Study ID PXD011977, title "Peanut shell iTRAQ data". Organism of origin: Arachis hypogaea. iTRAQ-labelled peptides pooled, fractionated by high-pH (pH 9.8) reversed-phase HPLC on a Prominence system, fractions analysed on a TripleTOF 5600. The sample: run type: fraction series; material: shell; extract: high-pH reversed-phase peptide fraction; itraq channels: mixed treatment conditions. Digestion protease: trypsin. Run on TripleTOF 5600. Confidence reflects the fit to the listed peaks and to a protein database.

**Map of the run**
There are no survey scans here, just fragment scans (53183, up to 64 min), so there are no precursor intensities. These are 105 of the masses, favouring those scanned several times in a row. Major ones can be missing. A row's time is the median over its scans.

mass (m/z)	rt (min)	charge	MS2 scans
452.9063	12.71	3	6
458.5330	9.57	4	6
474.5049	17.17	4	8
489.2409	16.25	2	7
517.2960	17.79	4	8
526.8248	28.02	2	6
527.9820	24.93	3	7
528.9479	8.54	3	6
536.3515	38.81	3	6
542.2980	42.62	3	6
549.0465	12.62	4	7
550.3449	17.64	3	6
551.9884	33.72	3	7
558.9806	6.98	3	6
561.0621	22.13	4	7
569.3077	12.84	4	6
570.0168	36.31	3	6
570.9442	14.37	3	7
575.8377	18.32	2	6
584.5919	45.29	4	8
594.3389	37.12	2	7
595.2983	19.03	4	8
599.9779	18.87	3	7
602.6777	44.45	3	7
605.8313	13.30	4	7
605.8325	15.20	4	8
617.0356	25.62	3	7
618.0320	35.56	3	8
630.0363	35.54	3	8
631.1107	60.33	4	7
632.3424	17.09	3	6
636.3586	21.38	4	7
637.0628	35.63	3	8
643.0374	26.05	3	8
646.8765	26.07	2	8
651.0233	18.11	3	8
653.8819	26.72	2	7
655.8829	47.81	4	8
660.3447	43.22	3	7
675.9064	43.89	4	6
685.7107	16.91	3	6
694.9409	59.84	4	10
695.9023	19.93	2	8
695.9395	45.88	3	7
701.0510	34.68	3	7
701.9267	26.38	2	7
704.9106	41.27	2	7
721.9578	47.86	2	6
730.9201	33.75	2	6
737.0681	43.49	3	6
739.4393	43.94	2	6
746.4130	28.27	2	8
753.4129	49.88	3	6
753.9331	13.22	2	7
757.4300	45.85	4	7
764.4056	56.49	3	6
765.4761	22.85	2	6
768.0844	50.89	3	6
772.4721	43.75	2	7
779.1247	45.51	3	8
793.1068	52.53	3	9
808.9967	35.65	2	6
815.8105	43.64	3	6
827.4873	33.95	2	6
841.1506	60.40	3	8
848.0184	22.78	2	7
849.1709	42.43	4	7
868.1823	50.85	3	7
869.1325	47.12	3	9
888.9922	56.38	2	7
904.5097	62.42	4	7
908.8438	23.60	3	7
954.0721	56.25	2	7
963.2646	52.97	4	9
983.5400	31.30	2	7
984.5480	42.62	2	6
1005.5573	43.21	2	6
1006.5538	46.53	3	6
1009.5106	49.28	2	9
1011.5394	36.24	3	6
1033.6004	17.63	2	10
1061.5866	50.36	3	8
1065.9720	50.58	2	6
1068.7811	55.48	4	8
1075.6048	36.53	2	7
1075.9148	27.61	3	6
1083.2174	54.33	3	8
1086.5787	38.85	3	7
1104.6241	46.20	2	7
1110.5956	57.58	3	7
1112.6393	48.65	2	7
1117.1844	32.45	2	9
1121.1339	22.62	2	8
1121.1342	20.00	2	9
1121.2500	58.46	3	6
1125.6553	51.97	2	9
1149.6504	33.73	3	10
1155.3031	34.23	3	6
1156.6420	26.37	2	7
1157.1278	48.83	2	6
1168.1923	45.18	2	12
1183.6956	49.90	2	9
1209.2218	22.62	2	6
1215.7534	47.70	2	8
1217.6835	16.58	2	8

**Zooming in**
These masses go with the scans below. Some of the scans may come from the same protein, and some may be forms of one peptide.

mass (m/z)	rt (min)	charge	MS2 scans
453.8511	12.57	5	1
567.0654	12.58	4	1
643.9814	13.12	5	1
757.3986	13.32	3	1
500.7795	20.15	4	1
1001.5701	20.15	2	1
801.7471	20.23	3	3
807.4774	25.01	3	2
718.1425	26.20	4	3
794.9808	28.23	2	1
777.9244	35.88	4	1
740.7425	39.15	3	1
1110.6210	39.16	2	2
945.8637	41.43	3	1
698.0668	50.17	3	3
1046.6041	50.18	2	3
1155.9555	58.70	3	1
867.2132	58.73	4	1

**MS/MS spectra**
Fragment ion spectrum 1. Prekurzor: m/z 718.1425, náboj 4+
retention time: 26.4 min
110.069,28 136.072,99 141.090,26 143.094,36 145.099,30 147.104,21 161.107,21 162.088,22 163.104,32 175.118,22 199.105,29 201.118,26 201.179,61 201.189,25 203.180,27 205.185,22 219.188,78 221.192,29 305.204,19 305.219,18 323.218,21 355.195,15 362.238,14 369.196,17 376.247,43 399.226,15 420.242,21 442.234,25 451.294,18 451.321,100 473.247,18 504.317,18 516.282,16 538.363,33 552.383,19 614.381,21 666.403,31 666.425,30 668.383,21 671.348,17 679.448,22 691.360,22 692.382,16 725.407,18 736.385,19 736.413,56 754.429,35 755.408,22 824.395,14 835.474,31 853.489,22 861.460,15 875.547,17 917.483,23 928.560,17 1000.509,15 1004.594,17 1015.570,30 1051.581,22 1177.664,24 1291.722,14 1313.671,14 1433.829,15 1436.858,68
What each peak is: y_3^2 at 305.204 | b_1 at 376.247 | y_1 at 451.321 | b_2 at 504.317 | y_2 at 538.363 | y_4 at 666.403 | b_4-H2O at 736.385 | b_5-H2O at 835.474 | b_5 at 853.489 | y_17-NH3^2 at 1000.509 | b_7 at 1051.581
Sequences that fit:
- [+304.2054]-AQYSVPTISPSAVSYGYQGASK[+304.2054] | 90%

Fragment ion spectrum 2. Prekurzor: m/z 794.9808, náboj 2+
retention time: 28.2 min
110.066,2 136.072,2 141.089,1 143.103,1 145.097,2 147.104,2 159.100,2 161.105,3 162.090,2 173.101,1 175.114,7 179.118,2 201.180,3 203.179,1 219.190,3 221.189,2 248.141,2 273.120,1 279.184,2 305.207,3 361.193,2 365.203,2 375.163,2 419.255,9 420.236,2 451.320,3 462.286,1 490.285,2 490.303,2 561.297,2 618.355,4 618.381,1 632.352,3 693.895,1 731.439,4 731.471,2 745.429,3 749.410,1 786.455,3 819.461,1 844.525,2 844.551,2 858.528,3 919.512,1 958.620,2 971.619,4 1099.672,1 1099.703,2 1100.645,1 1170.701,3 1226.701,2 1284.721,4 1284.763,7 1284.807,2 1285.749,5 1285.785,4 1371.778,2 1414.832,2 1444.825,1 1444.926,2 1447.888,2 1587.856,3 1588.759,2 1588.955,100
What each peak is: y_2-NH3 at 273.120 | b_1 at 419.255 | b_2 at 490.285 | y_5 at 561.297 | b_3 at 618.355 | y_6 at 632.352 | b_4 at 731.439 | y_7 at 745.429 | prec-NH3^2 at 786.455 | b_5 at 844.525 | y_10 at 1099.672 | y_11 at 1170.701 | b_11 at 1414.832
Sequences that fit:
- [+304.2054]-NAQLLLATGLDR | 90%

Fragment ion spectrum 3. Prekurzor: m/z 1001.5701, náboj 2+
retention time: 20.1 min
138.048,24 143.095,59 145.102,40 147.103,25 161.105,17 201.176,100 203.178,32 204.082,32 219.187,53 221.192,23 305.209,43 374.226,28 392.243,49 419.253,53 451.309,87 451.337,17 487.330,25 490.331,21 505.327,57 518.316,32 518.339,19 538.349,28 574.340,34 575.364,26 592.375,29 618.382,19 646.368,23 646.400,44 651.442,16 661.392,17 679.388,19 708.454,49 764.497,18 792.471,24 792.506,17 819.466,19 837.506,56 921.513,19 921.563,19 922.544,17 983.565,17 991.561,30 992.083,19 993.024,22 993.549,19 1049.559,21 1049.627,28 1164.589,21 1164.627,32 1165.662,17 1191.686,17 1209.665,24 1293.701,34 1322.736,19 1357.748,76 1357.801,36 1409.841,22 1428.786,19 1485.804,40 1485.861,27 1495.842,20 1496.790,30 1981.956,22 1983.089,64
What each peak is: b_1 at 392.243 | b_2 at 505.327 | y_2 at 538.349 | b_3-H2O at 574.340 | y_3 at 651.442 | b_4-H2O at 661.392 | b_4 at 679.388 | y_4 at 708.454 | b_5 at 792.471 | y_5 at 837.506 | b_6 at 921.513 | b_7 at 1049.559 | b_8 at 1164.589 | y_9 at 1322.736 | y_11 at 1496.790
Sequences that fit:
- [+304.2054]-SISSLEQDEGLSK[+304.2054] selected as M+1 | 50%
- [+304.2054]-SLSSLEQDEGLSK[+304.2054] selected as M+1 | 50%

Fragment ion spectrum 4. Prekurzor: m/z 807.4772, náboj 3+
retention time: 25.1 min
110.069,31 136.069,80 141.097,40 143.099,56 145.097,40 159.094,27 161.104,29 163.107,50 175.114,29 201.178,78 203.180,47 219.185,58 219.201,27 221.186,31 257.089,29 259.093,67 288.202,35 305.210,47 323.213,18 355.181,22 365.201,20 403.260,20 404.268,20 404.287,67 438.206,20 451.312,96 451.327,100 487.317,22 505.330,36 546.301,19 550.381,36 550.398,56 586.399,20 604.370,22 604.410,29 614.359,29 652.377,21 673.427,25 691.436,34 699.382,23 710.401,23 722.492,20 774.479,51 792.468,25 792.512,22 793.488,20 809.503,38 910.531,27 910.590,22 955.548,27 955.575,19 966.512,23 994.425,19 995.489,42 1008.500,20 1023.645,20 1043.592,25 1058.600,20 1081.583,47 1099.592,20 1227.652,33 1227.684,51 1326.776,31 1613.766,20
What each peak is: tag ion at 305.210 | b_1 at 404.287 | y_1 at 451.312 | b_2-H2O at 487.317 | b_2 at 505.330 | y_2 at 550.381 | b_4-H2O at 673.427 | b_4 at 691.436 | b_5-H2O at 774.479 | b_5 at 792.468 | y_5 at 809.503 | b_6 at 955.548 | y_7 at 1023.645 | b_8-H2O at 1081.583 | b_8 at 1099.592 | b_10 at 1227.652
Sequences that fit:
- [+304.2054]-VTVSTYSGAGVALTSTAVK[+304.2054] | 99%

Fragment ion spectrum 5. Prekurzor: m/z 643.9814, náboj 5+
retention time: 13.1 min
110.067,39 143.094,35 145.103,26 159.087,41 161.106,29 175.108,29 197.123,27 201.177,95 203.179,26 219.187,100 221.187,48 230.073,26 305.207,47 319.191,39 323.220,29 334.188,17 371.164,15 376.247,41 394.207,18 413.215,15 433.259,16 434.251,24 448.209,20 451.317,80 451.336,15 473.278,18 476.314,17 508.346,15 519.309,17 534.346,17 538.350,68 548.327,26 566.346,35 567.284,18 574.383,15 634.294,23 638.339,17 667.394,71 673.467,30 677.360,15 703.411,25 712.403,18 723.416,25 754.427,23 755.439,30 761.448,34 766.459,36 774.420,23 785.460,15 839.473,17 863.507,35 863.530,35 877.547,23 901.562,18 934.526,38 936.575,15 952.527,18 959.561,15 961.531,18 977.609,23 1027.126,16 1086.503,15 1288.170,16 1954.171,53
What each peak is: y_1 at 451.317 | b_4^3 at 476.314 | y_2-H2O at 548.327 | y_2 at 566.346 | y_3 at 667.394 | b_11^3 at 723.416 | b_13^3 at 761.448 | y_4 at 766.459 | y_5 at 863.507 | b_7^2 at 877.547 | b_9^2 at 977.609 | b_10^2 at 1027.126 | b_9 at 1954.171
Sequences that fit:
- [+304.2054]-QK[+304.2054]K[+304.2054]EEVVAEVN[+0.9840]GGAPVTDK[+304.2054] | 70%
- [+304.2054]-QK[+304.2054]K[+304.2054]EEVVAEVNGGAPVTDK[+304.2054] selected as M+1 | 15%

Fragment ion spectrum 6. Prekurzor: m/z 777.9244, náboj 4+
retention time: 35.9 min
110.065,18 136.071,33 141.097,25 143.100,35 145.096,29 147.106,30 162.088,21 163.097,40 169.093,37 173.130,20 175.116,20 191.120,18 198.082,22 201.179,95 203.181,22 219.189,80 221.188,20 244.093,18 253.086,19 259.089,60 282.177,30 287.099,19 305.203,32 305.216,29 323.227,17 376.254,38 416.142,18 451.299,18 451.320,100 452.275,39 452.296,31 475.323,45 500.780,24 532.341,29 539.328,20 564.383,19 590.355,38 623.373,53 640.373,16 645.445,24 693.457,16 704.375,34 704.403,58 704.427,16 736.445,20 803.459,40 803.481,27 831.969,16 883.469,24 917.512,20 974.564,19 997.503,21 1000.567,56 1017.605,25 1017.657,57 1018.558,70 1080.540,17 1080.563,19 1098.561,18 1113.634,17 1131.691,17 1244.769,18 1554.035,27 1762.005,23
What each peak is: tag ion at 305.216 | y_1 at 451.320 | b_1 at 452.275 | b_2 at 539.328 | b_3 at 640.373 | y_17^3 at 704.375 | y_12^2 at 803.459 | y_13^2 at 831.969 | b_5 at 883.469 | b_6 at 997.503 | b_7-H2O at 1080.540 | b_7 at 1098.561 | y_14 at 1762.005
Sequences that fit:
- [+304.2054]-FSTNENTFTVGGSFAVDHLTQVK[+304.2054] selected as M+1 | 90%

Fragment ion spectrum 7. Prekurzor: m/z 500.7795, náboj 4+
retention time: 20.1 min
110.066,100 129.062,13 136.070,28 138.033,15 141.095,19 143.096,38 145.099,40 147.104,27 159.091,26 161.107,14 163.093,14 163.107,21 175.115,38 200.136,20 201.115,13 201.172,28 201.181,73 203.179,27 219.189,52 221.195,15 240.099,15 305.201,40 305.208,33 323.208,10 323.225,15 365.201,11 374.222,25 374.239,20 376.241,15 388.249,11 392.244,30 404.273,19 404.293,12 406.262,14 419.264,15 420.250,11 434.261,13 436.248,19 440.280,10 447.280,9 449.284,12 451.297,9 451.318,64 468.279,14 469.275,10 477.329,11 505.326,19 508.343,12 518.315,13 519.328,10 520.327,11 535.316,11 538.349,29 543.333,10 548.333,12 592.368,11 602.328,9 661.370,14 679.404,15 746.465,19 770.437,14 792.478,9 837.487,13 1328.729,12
What each peak is: b_1 at 392.244 | y_1 at 451.318 | a_2 at 477.329 | b_2 at 505.326 | y_2 at 538.349 | b_3 at 592.368 | y_9^2 at 661.370 | b_4 at 679.404 | b_5 at 792.478 | y_5 at 837.487
Sequences that fit:
- [+304.2054]-SLSSLEQNEGLSK[+304.2054] | 99%

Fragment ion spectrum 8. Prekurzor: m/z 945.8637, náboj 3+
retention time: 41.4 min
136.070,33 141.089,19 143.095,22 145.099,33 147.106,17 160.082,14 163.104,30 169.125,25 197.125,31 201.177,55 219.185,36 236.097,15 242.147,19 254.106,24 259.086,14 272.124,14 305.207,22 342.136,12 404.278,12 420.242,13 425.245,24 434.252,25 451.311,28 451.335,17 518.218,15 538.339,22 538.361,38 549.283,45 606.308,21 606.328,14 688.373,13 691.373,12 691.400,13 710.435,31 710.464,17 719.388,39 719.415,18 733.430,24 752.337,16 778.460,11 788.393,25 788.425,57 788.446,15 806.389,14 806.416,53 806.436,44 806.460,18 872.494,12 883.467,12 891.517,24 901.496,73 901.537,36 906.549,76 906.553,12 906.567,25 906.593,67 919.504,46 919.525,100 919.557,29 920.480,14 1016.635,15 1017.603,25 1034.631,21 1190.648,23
What each peak is: int(PSS) at 272.124 | b_1 at 434.252 | y_1 at 451.311 | b_2 at 549.283 | b_3 at 606.308 | y_10^2 at 691.400 | y_4 at 710.435 | b_4 at 719.388 | b_5-H2O at 788.393 | b_5 at 806.416 | b_6-H2O at 901.496 | y_6 at 906.553 | b_6 at 919.504 | y_7-NH3 at 1017.603 | y_7 at 1034.631
Sequences that fit:
- [+304.2054]-EDGISIPSSYTSFLQPVTASK[+304.2054] | 99%

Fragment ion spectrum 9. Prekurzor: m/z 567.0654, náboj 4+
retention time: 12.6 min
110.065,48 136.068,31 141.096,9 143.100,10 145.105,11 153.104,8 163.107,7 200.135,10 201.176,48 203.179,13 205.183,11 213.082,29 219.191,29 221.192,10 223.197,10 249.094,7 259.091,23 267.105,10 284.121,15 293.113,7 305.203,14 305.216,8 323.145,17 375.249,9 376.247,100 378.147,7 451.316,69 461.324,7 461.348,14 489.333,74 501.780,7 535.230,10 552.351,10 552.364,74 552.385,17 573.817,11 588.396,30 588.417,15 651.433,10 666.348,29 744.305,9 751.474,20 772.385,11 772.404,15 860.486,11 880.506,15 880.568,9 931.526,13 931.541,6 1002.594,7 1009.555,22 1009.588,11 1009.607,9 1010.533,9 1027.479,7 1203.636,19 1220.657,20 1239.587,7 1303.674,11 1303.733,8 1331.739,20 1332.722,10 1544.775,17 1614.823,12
What each peak is: int(EE) at 259.091 | int(PDA) at 284.121 | int(YE) at 293.113 | int(HGQ) at 323.145 | b_1 at 376.247 | y_1 at 451.316 | a_2 at 461.348 | b_2 at 489.333 | y_2 at 552.364 | b_7^2 at 573.817 | b_3 at 588.396 | y_3 at 651.433 | b_9^2 at 666.348 | b_4 at 751.474 | b_11^2 at 772.385 | b_5 at 880.506 | b_6 at 1009.555 | b_8 at 1203.636 | b_12 at 1614.823
Sequences that fit:
- [+304.2054]-AIVYEEHGQPDAVTK[+304.2054] | 99%

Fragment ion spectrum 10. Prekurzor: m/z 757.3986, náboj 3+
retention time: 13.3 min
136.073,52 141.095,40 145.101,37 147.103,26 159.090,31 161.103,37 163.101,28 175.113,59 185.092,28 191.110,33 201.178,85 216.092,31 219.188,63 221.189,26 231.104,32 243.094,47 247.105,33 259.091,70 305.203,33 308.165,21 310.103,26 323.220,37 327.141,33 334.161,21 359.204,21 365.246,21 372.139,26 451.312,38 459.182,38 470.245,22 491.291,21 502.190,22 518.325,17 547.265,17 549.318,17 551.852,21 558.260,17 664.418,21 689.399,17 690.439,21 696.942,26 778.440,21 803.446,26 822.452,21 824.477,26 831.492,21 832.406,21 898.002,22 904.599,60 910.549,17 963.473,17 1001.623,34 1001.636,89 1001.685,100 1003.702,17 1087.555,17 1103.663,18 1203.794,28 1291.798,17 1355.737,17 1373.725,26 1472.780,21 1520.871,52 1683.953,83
What each peak is: Y immonium at 136.073 | b_2 at 243.094 | b_3 at 372.139 | b_4 at 459.182 | y_7^2 at 551.852 | y_13-NH3^2 at 898.002 | y_5 at 904.599 | y_6 at 1001.636 | y_11 at 1520.871 | y_12 at 1683.953
Sequences that fit:
- [+42.0106]-AEESQYETSTTPPSLK[+304.2054]R | 90%

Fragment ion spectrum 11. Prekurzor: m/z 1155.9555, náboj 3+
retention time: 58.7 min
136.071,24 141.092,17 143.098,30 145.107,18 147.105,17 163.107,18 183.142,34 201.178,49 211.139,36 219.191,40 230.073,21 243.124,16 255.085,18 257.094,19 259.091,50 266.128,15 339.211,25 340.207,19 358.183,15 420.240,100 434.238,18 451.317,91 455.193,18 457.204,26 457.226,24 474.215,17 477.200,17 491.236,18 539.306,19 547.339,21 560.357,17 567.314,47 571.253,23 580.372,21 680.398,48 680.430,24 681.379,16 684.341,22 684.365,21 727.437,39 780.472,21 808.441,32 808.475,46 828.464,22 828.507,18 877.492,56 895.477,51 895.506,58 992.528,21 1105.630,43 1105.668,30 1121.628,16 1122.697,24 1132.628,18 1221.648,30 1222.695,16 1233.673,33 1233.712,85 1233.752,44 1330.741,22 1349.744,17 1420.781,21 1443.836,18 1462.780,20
What each peak is: b_1 at 420.240 | y_1 at 451.317 | a_2 at 539.306 | b_2 at 567.314 | y_2 at 580.372 | b_3 at 680.398 | int(PLMDNL) at 684.341 | y_3 at 727.437 | b_4 at 808.441 | y_4 at 828.464 | b_5-H2O at 877.492 | b_5 at 895.477 | b_6 at 992.528 | b_7 at 1105.630 | y_7 at 1221.648 | b_8 at 1233.673 | b_9 at 1330.741 | b_10 at 1443.836
Sequences that fit:
- [+304.2054]-DFLQSPLQPLMDNLEAQTYETFEK[+304.2054] | 99%

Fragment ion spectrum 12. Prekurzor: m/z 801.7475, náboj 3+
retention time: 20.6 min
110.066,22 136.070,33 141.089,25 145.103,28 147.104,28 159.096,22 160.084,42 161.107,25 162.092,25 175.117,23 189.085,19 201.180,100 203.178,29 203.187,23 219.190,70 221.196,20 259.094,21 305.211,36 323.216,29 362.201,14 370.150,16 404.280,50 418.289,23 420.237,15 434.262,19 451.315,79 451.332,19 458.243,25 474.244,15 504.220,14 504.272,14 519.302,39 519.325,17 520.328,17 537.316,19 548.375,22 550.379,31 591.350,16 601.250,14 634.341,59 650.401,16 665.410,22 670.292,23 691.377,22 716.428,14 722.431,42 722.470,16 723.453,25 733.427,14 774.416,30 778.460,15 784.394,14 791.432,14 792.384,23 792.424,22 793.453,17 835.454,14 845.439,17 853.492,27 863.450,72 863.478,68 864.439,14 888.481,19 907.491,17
What each peak is: tag ion at 305.211 | b_1 at 404.280 | y_1 at 451.315 | b_2 at 519.302 | y_2 at 550.379 | b_3 at 634.341 | y_3 at 665.410 | y_4 at 722.431 | y_5-H2O at 835.454 | b_6-H2O at 845.439 | y_5 at 853.492 | b_6 at 863.450
Sequences that fit:
- [+304.2054]-VDN[+0.9840]GTAPPSGFDSMGDVK[+304.2054] | 70%

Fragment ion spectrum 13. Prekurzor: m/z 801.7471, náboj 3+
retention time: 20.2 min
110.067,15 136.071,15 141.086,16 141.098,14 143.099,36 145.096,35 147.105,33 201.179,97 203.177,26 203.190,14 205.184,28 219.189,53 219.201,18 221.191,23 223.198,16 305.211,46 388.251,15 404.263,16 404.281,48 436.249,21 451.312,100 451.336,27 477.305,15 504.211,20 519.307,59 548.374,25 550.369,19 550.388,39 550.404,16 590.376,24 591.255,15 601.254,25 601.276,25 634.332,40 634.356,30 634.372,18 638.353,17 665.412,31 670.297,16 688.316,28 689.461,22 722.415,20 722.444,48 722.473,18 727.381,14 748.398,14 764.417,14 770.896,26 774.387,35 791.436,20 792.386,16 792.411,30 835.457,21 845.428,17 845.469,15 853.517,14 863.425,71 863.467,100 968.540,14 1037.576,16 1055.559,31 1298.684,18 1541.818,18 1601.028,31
What each peak is: tag ion at 305.211 | b_1 at 404.281 | y_1 at 451.312 | int(PSGFD) at 504.211 | b_2 at 519.307 | y_2 at 550.388 | b_3 at 634.332 | y_3 at 665.412 | y_4 at 722.444 | y_12^2 at 770.896 | b_5-H2O at 774.387 | b_5 at 792.411 | y_5-H2O at 835.457 | b_6-H2O at 845.428 | b_6 at 863.425
Sequences that fit:
- [+304.2054]-VDN[+0.9840]GTAPPSGFDSMGDVK[+304.2054] | 99%

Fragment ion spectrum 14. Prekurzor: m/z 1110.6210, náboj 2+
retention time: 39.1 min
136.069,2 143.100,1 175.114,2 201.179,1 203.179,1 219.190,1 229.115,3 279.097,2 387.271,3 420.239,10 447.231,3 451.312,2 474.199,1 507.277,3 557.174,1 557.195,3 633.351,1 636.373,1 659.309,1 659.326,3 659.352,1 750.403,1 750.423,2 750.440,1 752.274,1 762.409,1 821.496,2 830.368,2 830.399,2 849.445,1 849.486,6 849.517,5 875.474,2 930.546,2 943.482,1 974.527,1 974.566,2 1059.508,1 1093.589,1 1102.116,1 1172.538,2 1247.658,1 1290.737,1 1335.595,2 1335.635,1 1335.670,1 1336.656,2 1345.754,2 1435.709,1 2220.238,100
What each peak is: y_3 at 387.271 | b_1 at 420.239 | b_2 at 507.277 | y_5 at 633.351 | b_5 at 762.409 | b_6 at 875.474 | b_7 at 974.527
Sequences that fit:
- [+304.2054]-DSPTGIVTQSPSIMDLVR | 90%

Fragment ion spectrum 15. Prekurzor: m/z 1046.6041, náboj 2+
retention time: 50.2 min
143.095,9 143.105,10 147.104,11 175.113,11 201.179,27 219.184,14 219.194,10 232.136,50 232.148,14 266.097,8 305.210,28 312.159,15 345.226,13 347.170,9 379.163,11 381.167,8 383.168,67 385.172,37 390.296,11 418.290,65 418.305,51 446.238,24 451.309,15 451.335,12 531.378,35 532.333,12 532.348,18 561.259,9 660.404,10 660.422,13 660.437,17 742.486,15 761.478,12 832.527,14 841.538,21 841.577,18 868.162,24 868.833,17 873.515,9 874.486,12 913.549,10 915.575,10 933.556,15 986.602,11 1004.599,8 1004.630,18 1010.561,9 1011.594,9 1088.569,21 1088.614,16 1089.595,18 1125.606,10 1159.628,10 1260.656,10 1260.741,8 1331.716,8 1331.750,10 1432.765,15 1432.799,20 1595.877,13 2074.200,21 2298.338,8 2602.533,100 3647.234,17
What each peak is: y_2 at 232.136 | tag ion at 305.210 | y_3 at 347.170 | a_1 at 390.296 | b_1 at 418.290 | y_4 at 446.238 | b_2 at 531.378 | y_5 at 561.259 | b_3 at 660.422 | b_4 at 761.478 | b_6 at 933.556 | b_7 at 1004.599 | y_10 at 1088.569 | y_11 at 1159.628 | y_12 at 1260.656 | y_13 at 1331.716 | y_14 at 1432.765
Sequences that fit:
- [+304.2054]-LIETATAPIFAVDVDGR | 99%

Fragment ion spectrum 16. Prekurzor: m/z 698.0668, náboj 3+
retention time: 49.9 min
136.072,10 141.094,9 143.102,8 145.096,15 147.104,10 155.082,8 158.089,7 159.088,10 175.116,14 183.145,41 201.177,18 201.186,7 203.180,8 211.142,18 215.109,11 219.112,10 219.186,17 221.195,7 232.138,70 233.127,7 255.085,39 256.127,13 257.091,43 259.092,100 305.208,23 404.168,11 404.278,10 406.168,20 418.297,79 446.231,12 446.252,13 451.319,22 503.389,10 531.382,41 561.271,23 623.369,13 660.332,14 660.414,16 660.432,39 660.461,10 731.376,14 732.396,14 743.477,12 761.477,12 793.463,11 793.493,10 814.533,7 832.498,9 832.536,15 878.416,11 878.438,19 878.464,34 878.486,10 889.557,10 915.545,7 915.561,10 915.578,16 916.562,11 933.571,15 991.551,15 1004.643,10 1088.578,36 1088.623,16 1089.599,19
The same neutral mass as scan 15, in a different charge state and at about the same time. Shared peaks include that scan's b_2, b_3, b_4, b_6, y_2, y_4, y_5 and y_10.
What each peak is: y_1 at 175.116 | y_4-NH3^2 at 215.109 | y_2 at 232.138 | b_1 at 418.297 | y_4 at 446.231 | a_2 at 503.389 | b_2 at 531.382 | y_5 at 561.271 | y_6 at 660.332 | b_3 at 660.432 | y_7 at 731.376 | b_4 at 761.477 | b_5 at 832.498 | y_8 at 878.438 | b_6-H2O at 915.545 | b_6 at 933.571 | y_10 at 1088.578
Sequences that fit:
- [+304.2054]-LIETATAPIFAVDVDGR | 99%

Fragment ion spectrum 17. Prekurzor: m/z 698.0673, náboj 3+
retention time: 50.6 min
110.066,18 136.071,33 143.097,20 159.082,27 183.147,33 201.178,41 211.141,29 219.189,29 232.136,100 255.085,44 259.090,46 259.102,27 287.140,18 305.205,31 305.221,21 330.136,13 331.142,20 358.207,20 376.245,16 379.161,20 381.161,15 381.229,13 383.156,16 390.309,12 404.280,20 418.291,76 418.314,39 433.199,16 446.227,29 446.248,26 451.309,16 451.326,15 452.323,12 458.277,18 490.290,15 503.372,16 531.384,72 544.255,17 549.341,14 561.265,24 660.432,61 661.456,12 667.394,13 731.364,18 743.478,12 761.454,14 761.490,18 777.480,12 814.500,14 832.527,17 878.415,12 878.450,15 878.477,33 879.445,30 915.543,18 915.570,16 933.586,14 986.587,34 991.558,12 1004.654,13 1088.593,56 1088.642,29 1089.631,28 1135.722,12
The same precursor as scan 16. Shared peaks include scan 16's b_2, b_3, y_2, y_4, y_5, y_7, y_8 and y_10.
What each peak is: y_2 at 232.136 | y_3-NH3 at 330.136 | a_1 at 390.309 | b_1 at 418.291 | y_4 at 446.227 | b_2 at 531.384 | y_5 at 561.265 | b_3 at 660.432 | y_7 at 731.364 | b_5-H2O at 814.500 | y_8 at 878.450 | b_6-H2O at 915.543 | b_7-H2O at 986.587 | y_10 at 1088.593
Sequences that fit:
- [+304.2054]-LIETATAPIFAVDVDGR | 99%

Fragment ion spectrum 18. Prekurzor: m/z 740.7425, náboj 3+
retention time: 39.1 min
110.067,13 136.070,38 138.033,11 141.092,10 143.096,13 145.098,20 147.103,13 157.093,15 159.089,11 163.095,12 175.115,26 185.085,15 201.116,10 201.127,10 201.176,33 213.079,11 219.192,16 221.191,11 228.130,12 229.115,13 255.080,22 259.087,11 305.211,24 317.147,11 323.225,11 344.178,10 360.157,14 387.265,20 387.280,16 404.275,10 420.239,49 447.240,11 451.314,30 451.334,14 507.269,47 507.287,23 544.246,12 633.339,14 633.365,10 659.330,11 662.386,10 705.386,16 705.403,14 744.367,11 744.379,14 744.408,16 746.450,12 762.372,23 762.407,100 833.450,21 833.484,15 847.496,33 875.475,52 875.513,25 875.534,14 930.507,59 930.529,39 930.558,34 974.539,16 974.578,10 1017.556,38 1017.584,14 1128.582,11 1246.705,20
Same neutral mass as scan 14, in a different charge state and at about the same time. Shared peaks include scan 14's b_1, b_2, b_5, b_6, b_7, y_3 and y_5.
What each peak is: tag ion at 305.211 | int(TQS) at 317.147 | int(IMD) at 360.157 | y_3 at 387.265 | b_1 at 420.239 | b_2 at 507.269 | int(PSIMD) at 544.246 | y_5 at 633.339 | b_5-H2O at 744.379 | b_5 at 762.407 | y_7 at 833.450 | b_6 at 875.475 | y_8 at 930.507 | b_7 at 974.539 | y_9 at 1017.556 | y_10-NH3 at 1128.582
Sequences that fit:
- [+304.2054]-DSPTGIVTQSPSIMDLVR | 99%

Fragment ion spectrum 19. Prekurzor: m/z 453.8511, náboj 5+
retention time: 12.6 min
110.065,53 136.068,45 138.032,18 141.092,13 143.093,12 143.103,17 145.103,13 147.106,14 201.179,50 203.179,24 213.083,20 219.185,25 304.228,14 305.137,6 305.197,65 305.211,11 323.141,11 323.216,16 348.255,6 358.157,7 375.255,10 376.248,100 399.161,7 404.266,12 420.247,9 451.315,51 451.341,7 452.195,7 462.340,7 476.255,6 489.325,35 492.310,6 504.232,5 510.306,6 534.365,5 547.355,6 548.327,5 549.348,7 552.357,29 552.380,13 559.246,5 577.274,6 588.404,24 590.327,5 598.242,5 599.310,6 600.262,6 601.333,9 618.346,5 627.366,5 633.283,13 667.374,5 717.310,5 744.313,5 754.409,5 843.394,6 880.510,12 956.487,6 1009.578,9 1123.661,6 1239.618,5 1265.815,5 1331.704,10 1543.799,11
The same neutral mass as scan 9, in a different charge state and at about the same time. Shared peaks include that scan's b_1, b_2, b_3, b_5, y_1 and y_2.
What each peak is: tag ion at 305.211 | a_1 at 348.255 | b_1 at 376.248 | y_1 at 451.315 | b_2 at 489.325 | y_2-H2O at 534.365 | y_2 at 552.357 | b_3 at 588.404 | b_5 at 880.510 | b_9 at 1331.704 | b_11 at 1543.799
Sequences that fit:
- [+304.2054]-AIVYEEHGQPDAVTK[+304.2054] | 99%

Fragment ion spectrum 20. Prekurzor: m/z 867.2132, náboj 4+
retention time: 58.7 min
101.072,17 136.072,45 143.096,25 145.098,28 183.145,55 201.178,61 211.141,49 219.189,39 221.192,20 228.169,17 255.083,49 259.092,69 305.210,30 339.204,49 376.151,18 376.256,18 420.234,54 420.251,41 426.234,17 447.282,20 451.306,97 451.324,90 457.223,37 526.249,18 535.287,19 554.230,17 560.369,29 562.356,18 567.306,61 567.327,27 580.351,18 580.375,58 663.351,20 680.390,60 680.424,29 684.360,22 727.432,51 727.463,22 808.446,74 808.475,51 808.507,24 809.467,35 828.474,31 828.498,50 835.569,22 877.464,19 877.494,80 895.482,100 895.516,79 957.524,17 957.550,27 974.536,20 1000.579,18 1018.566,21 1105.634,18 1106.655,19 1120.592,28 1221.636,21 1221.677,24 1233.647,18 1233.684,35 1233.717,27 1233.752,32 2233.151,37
Same neutral mass as scan 11, at another charge and at about the same time. Recurring here: scan 11's b_4, b_5, b_7, b_8, y_1, y_3, y_4 and y_7.
What each peak is: Q immonium at 101.072 | int(PLQ) at 339.204 | b_1 at 420.234 | int(LQSP) at 426.234 | y_1 at 451.324 | y_2-H2O at 562.356 | b_2 at 567.306 | y_2 at 580.351 | b_3 at 680.390 | y_3 at 727.432 | b_4 at 808.446 | y_4 at 828.474 | b_5-H2O at 877.464 | b_5 at 895.482 | y_5 at 957.524 | b_6-H2O at 974.536 | b_7 at 1105.634 | y_6 at 1120.592 | y_7 at 1221.636 | b_8 at 1233.684
Sequences that fit:
- [+304.2054]-DFLQSPLQPLMDNLEAQTYETFEK[+304.2054] | 99%

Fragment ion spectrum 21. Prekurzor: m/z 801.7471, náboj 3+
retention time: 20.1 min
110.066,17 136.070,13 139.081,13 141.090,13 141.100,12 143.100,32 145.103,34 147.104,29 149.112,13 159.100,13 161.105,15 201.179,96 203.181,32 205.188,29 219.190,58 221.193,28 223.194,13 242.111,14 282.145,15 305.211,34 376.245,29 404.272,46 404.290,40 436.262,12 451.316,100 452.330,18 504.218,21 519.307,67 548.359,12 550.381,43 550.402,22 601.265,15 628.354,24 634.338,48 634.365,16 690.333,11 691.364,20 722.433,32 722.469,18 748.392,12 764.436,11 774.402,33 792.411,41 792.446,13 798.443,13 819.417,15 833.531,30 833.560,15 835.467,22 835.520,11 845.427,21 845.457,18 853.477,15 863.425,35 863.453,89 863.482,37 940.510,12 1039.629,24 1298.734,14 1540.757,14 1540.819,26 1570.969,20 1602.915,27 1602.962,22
Same precursor as scan 13 and at about the same time. The peaks in common include scan 13's b_2, b_3, b_5, y_1, y_2 and y_4.
What each peak is: int(PSG) at 242.111 | int(PPS) at 282.145 | tag ion at 305.211 | y_1 at 451.316 | b_2 at 519.307 | y_2 at 550.381 | int(PPSGFD) at 601.265 | b_3 at 634.338 | b_4 at 691.364 | y_4 at 722.433 | b_5-H2O at 774.402 | b_5 at 792.411 | y_5-H2O at 835.467 | b_6-H2O at 845.427 | y_5 at 853.477 | b_6 at 863.453 | y_6 at 940.510 | y_12 at 1540.757
Sequences that fit:
- [+304.2054]-VDN[+0.9840]GTAPPSGFDSMGDVK[+304.2054] | 99%

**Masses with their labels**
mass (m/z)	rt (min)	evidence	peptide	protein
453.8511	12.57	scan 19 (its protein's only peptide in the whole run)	[+304.2054]-AIVYEEHGQPDAVTK[+304.2054]	Enoyl-[acyl-carrier-protein] reductase, mitochondrial (A0A445BVQ2) (rests on one peptide)
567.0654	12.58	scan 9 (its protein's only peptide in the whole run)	[+304.2054]-AIVYEEHGQPDAVTK[+304.2054]	Enoyl-[acyl-carrier-protein] reductase, mitochondrial (A0A445BVQ2) (rests on one peptide)
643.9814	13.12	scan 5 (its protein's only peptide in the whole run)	[+304.2054]-QK[+304.2054]K[+304.2054]EEVVAEVN[+0.9840]GGAPVTDK[+304.2054] (uncertain)	Selenoprotein H (A0A445CVW9) (rests on one peptide)
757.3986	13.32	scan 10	[+42.0106]-AEESQYETSTTPPSLK[+304.2054]R	K Homology domain-containing protein (A0A444YVT5)
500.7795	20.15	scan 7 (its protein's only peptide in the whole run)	[+304.2054]-SLSSLEQNEGLSK[+304.2054]	DUF1990 domain-containing protein (A0A445EUP0) (rests on one peptide)
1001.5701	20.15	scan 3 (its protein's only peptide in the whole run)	[+304.2054]-SISSLEQDEGLSK[+304.2054] selected as M+1 (I or L uncertain)	DUF1990 domain-containing protein (A0A445EUP0) (rests on one peptide)
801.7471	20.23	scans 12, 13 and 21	[+304.2054]-VDN[+0.9840]GTAPPSGFDSMGDVK[+304.2054]	K Homology domain-containing protein (A0A444YVT5)
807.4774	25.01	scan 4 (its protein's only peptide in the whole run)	[+304.2054]-VTVSTYSGAGVALTSTAVK[+304.2054]	Mitochondrial outer membrane protein porin (A0A444ZAL2) (rests on one peptide)
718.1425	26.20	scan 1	[+304.2054]-AQYSVPTISPSAVSYGYQGASK[+304.2054]	K Homology domain-containing protein (A0A444YVT5)
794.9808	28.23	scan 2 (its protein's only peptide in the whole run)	[+304.2054]-NAQLLLATGLDR	U3 small nucleolar RNA-associated protein 18 homolog (A0A445C8Z0) (rests on one peptide)
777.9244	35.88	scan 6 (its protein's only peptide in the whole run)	[+304.2054]-FSTNENTFTVGGSFAVDHLTQVK[+304.2054] selected as M+1	Mitochondrial outer membrane protein porin (A0A444ZAL2) (rests on one peptide)
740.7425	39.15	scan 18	[+304.2054]-DSPTGIVTQSPSIMDLVR	phyB
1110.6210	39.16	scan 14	[+304.2054]-DSPTGIVTQSPSIMDLVR	phyB
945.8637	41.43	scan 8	[+304.2054]-EDGISIPSSYTSFLQPVTASK[+304.2054]	Protein arginine N-methyltransferase (A0A444XYC2)
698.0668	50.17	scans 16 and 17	[+304.2054]-LIETATAPIFAVDVDGR	phyB
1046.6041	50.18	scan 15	[+304.2054]-LIETATAPIFAVDVDGR	phyB
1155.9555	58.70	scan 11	[+304.2054]-DFLQSPLQPLMDNLEAQTYETFEK[+304.2054]	Protein arginine N-methyltransferase (A0A444XYC2)
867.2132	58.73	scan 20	[+304.2054]-DFLQSPLQPLMDNLEAQTYETFEK[+304.2054]	Protein arginine N-methyltransferase (A0A444XYC2)

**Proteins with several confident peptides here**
- Scans 1, 10, 13 and 21: 3 peptides of K Homology domain-containing protein (Ahy_B06g085850, A0A444YVT5). These scans cover residues 2-18 and 89-128 of its 638 residues. Scan 12 may belong here too.
- Scans 3 and 7: 2 peptides of DUF1990 domain-containing protein (Ahy_A01g003910, A0A445EUP0). These scans cover residues 37-49 and 238-250 of its 408 residues.
- Scans 4 and 6: 2 peptides of Mitochondrial outer membrane protein porin (Ahy_B05g079689, A0A444ZAL2). These scans cover residues 67-85 and 244-266 of its 314 residues.
- Scans 8, 11 and 20: 2 peptides of Protein arginine N-methyltransferase (Ahy_B08g089626, A0A444XYC2). These scans cover residues 316-339 and 470-490 of its 646 residues.
- Scans 14, 15, 16, 17 and 18: 2 peptides of Phytochrome (phyB, A0A109NWZ2). These scans cover residues 451-468 and 648-664 of its 1151 residues.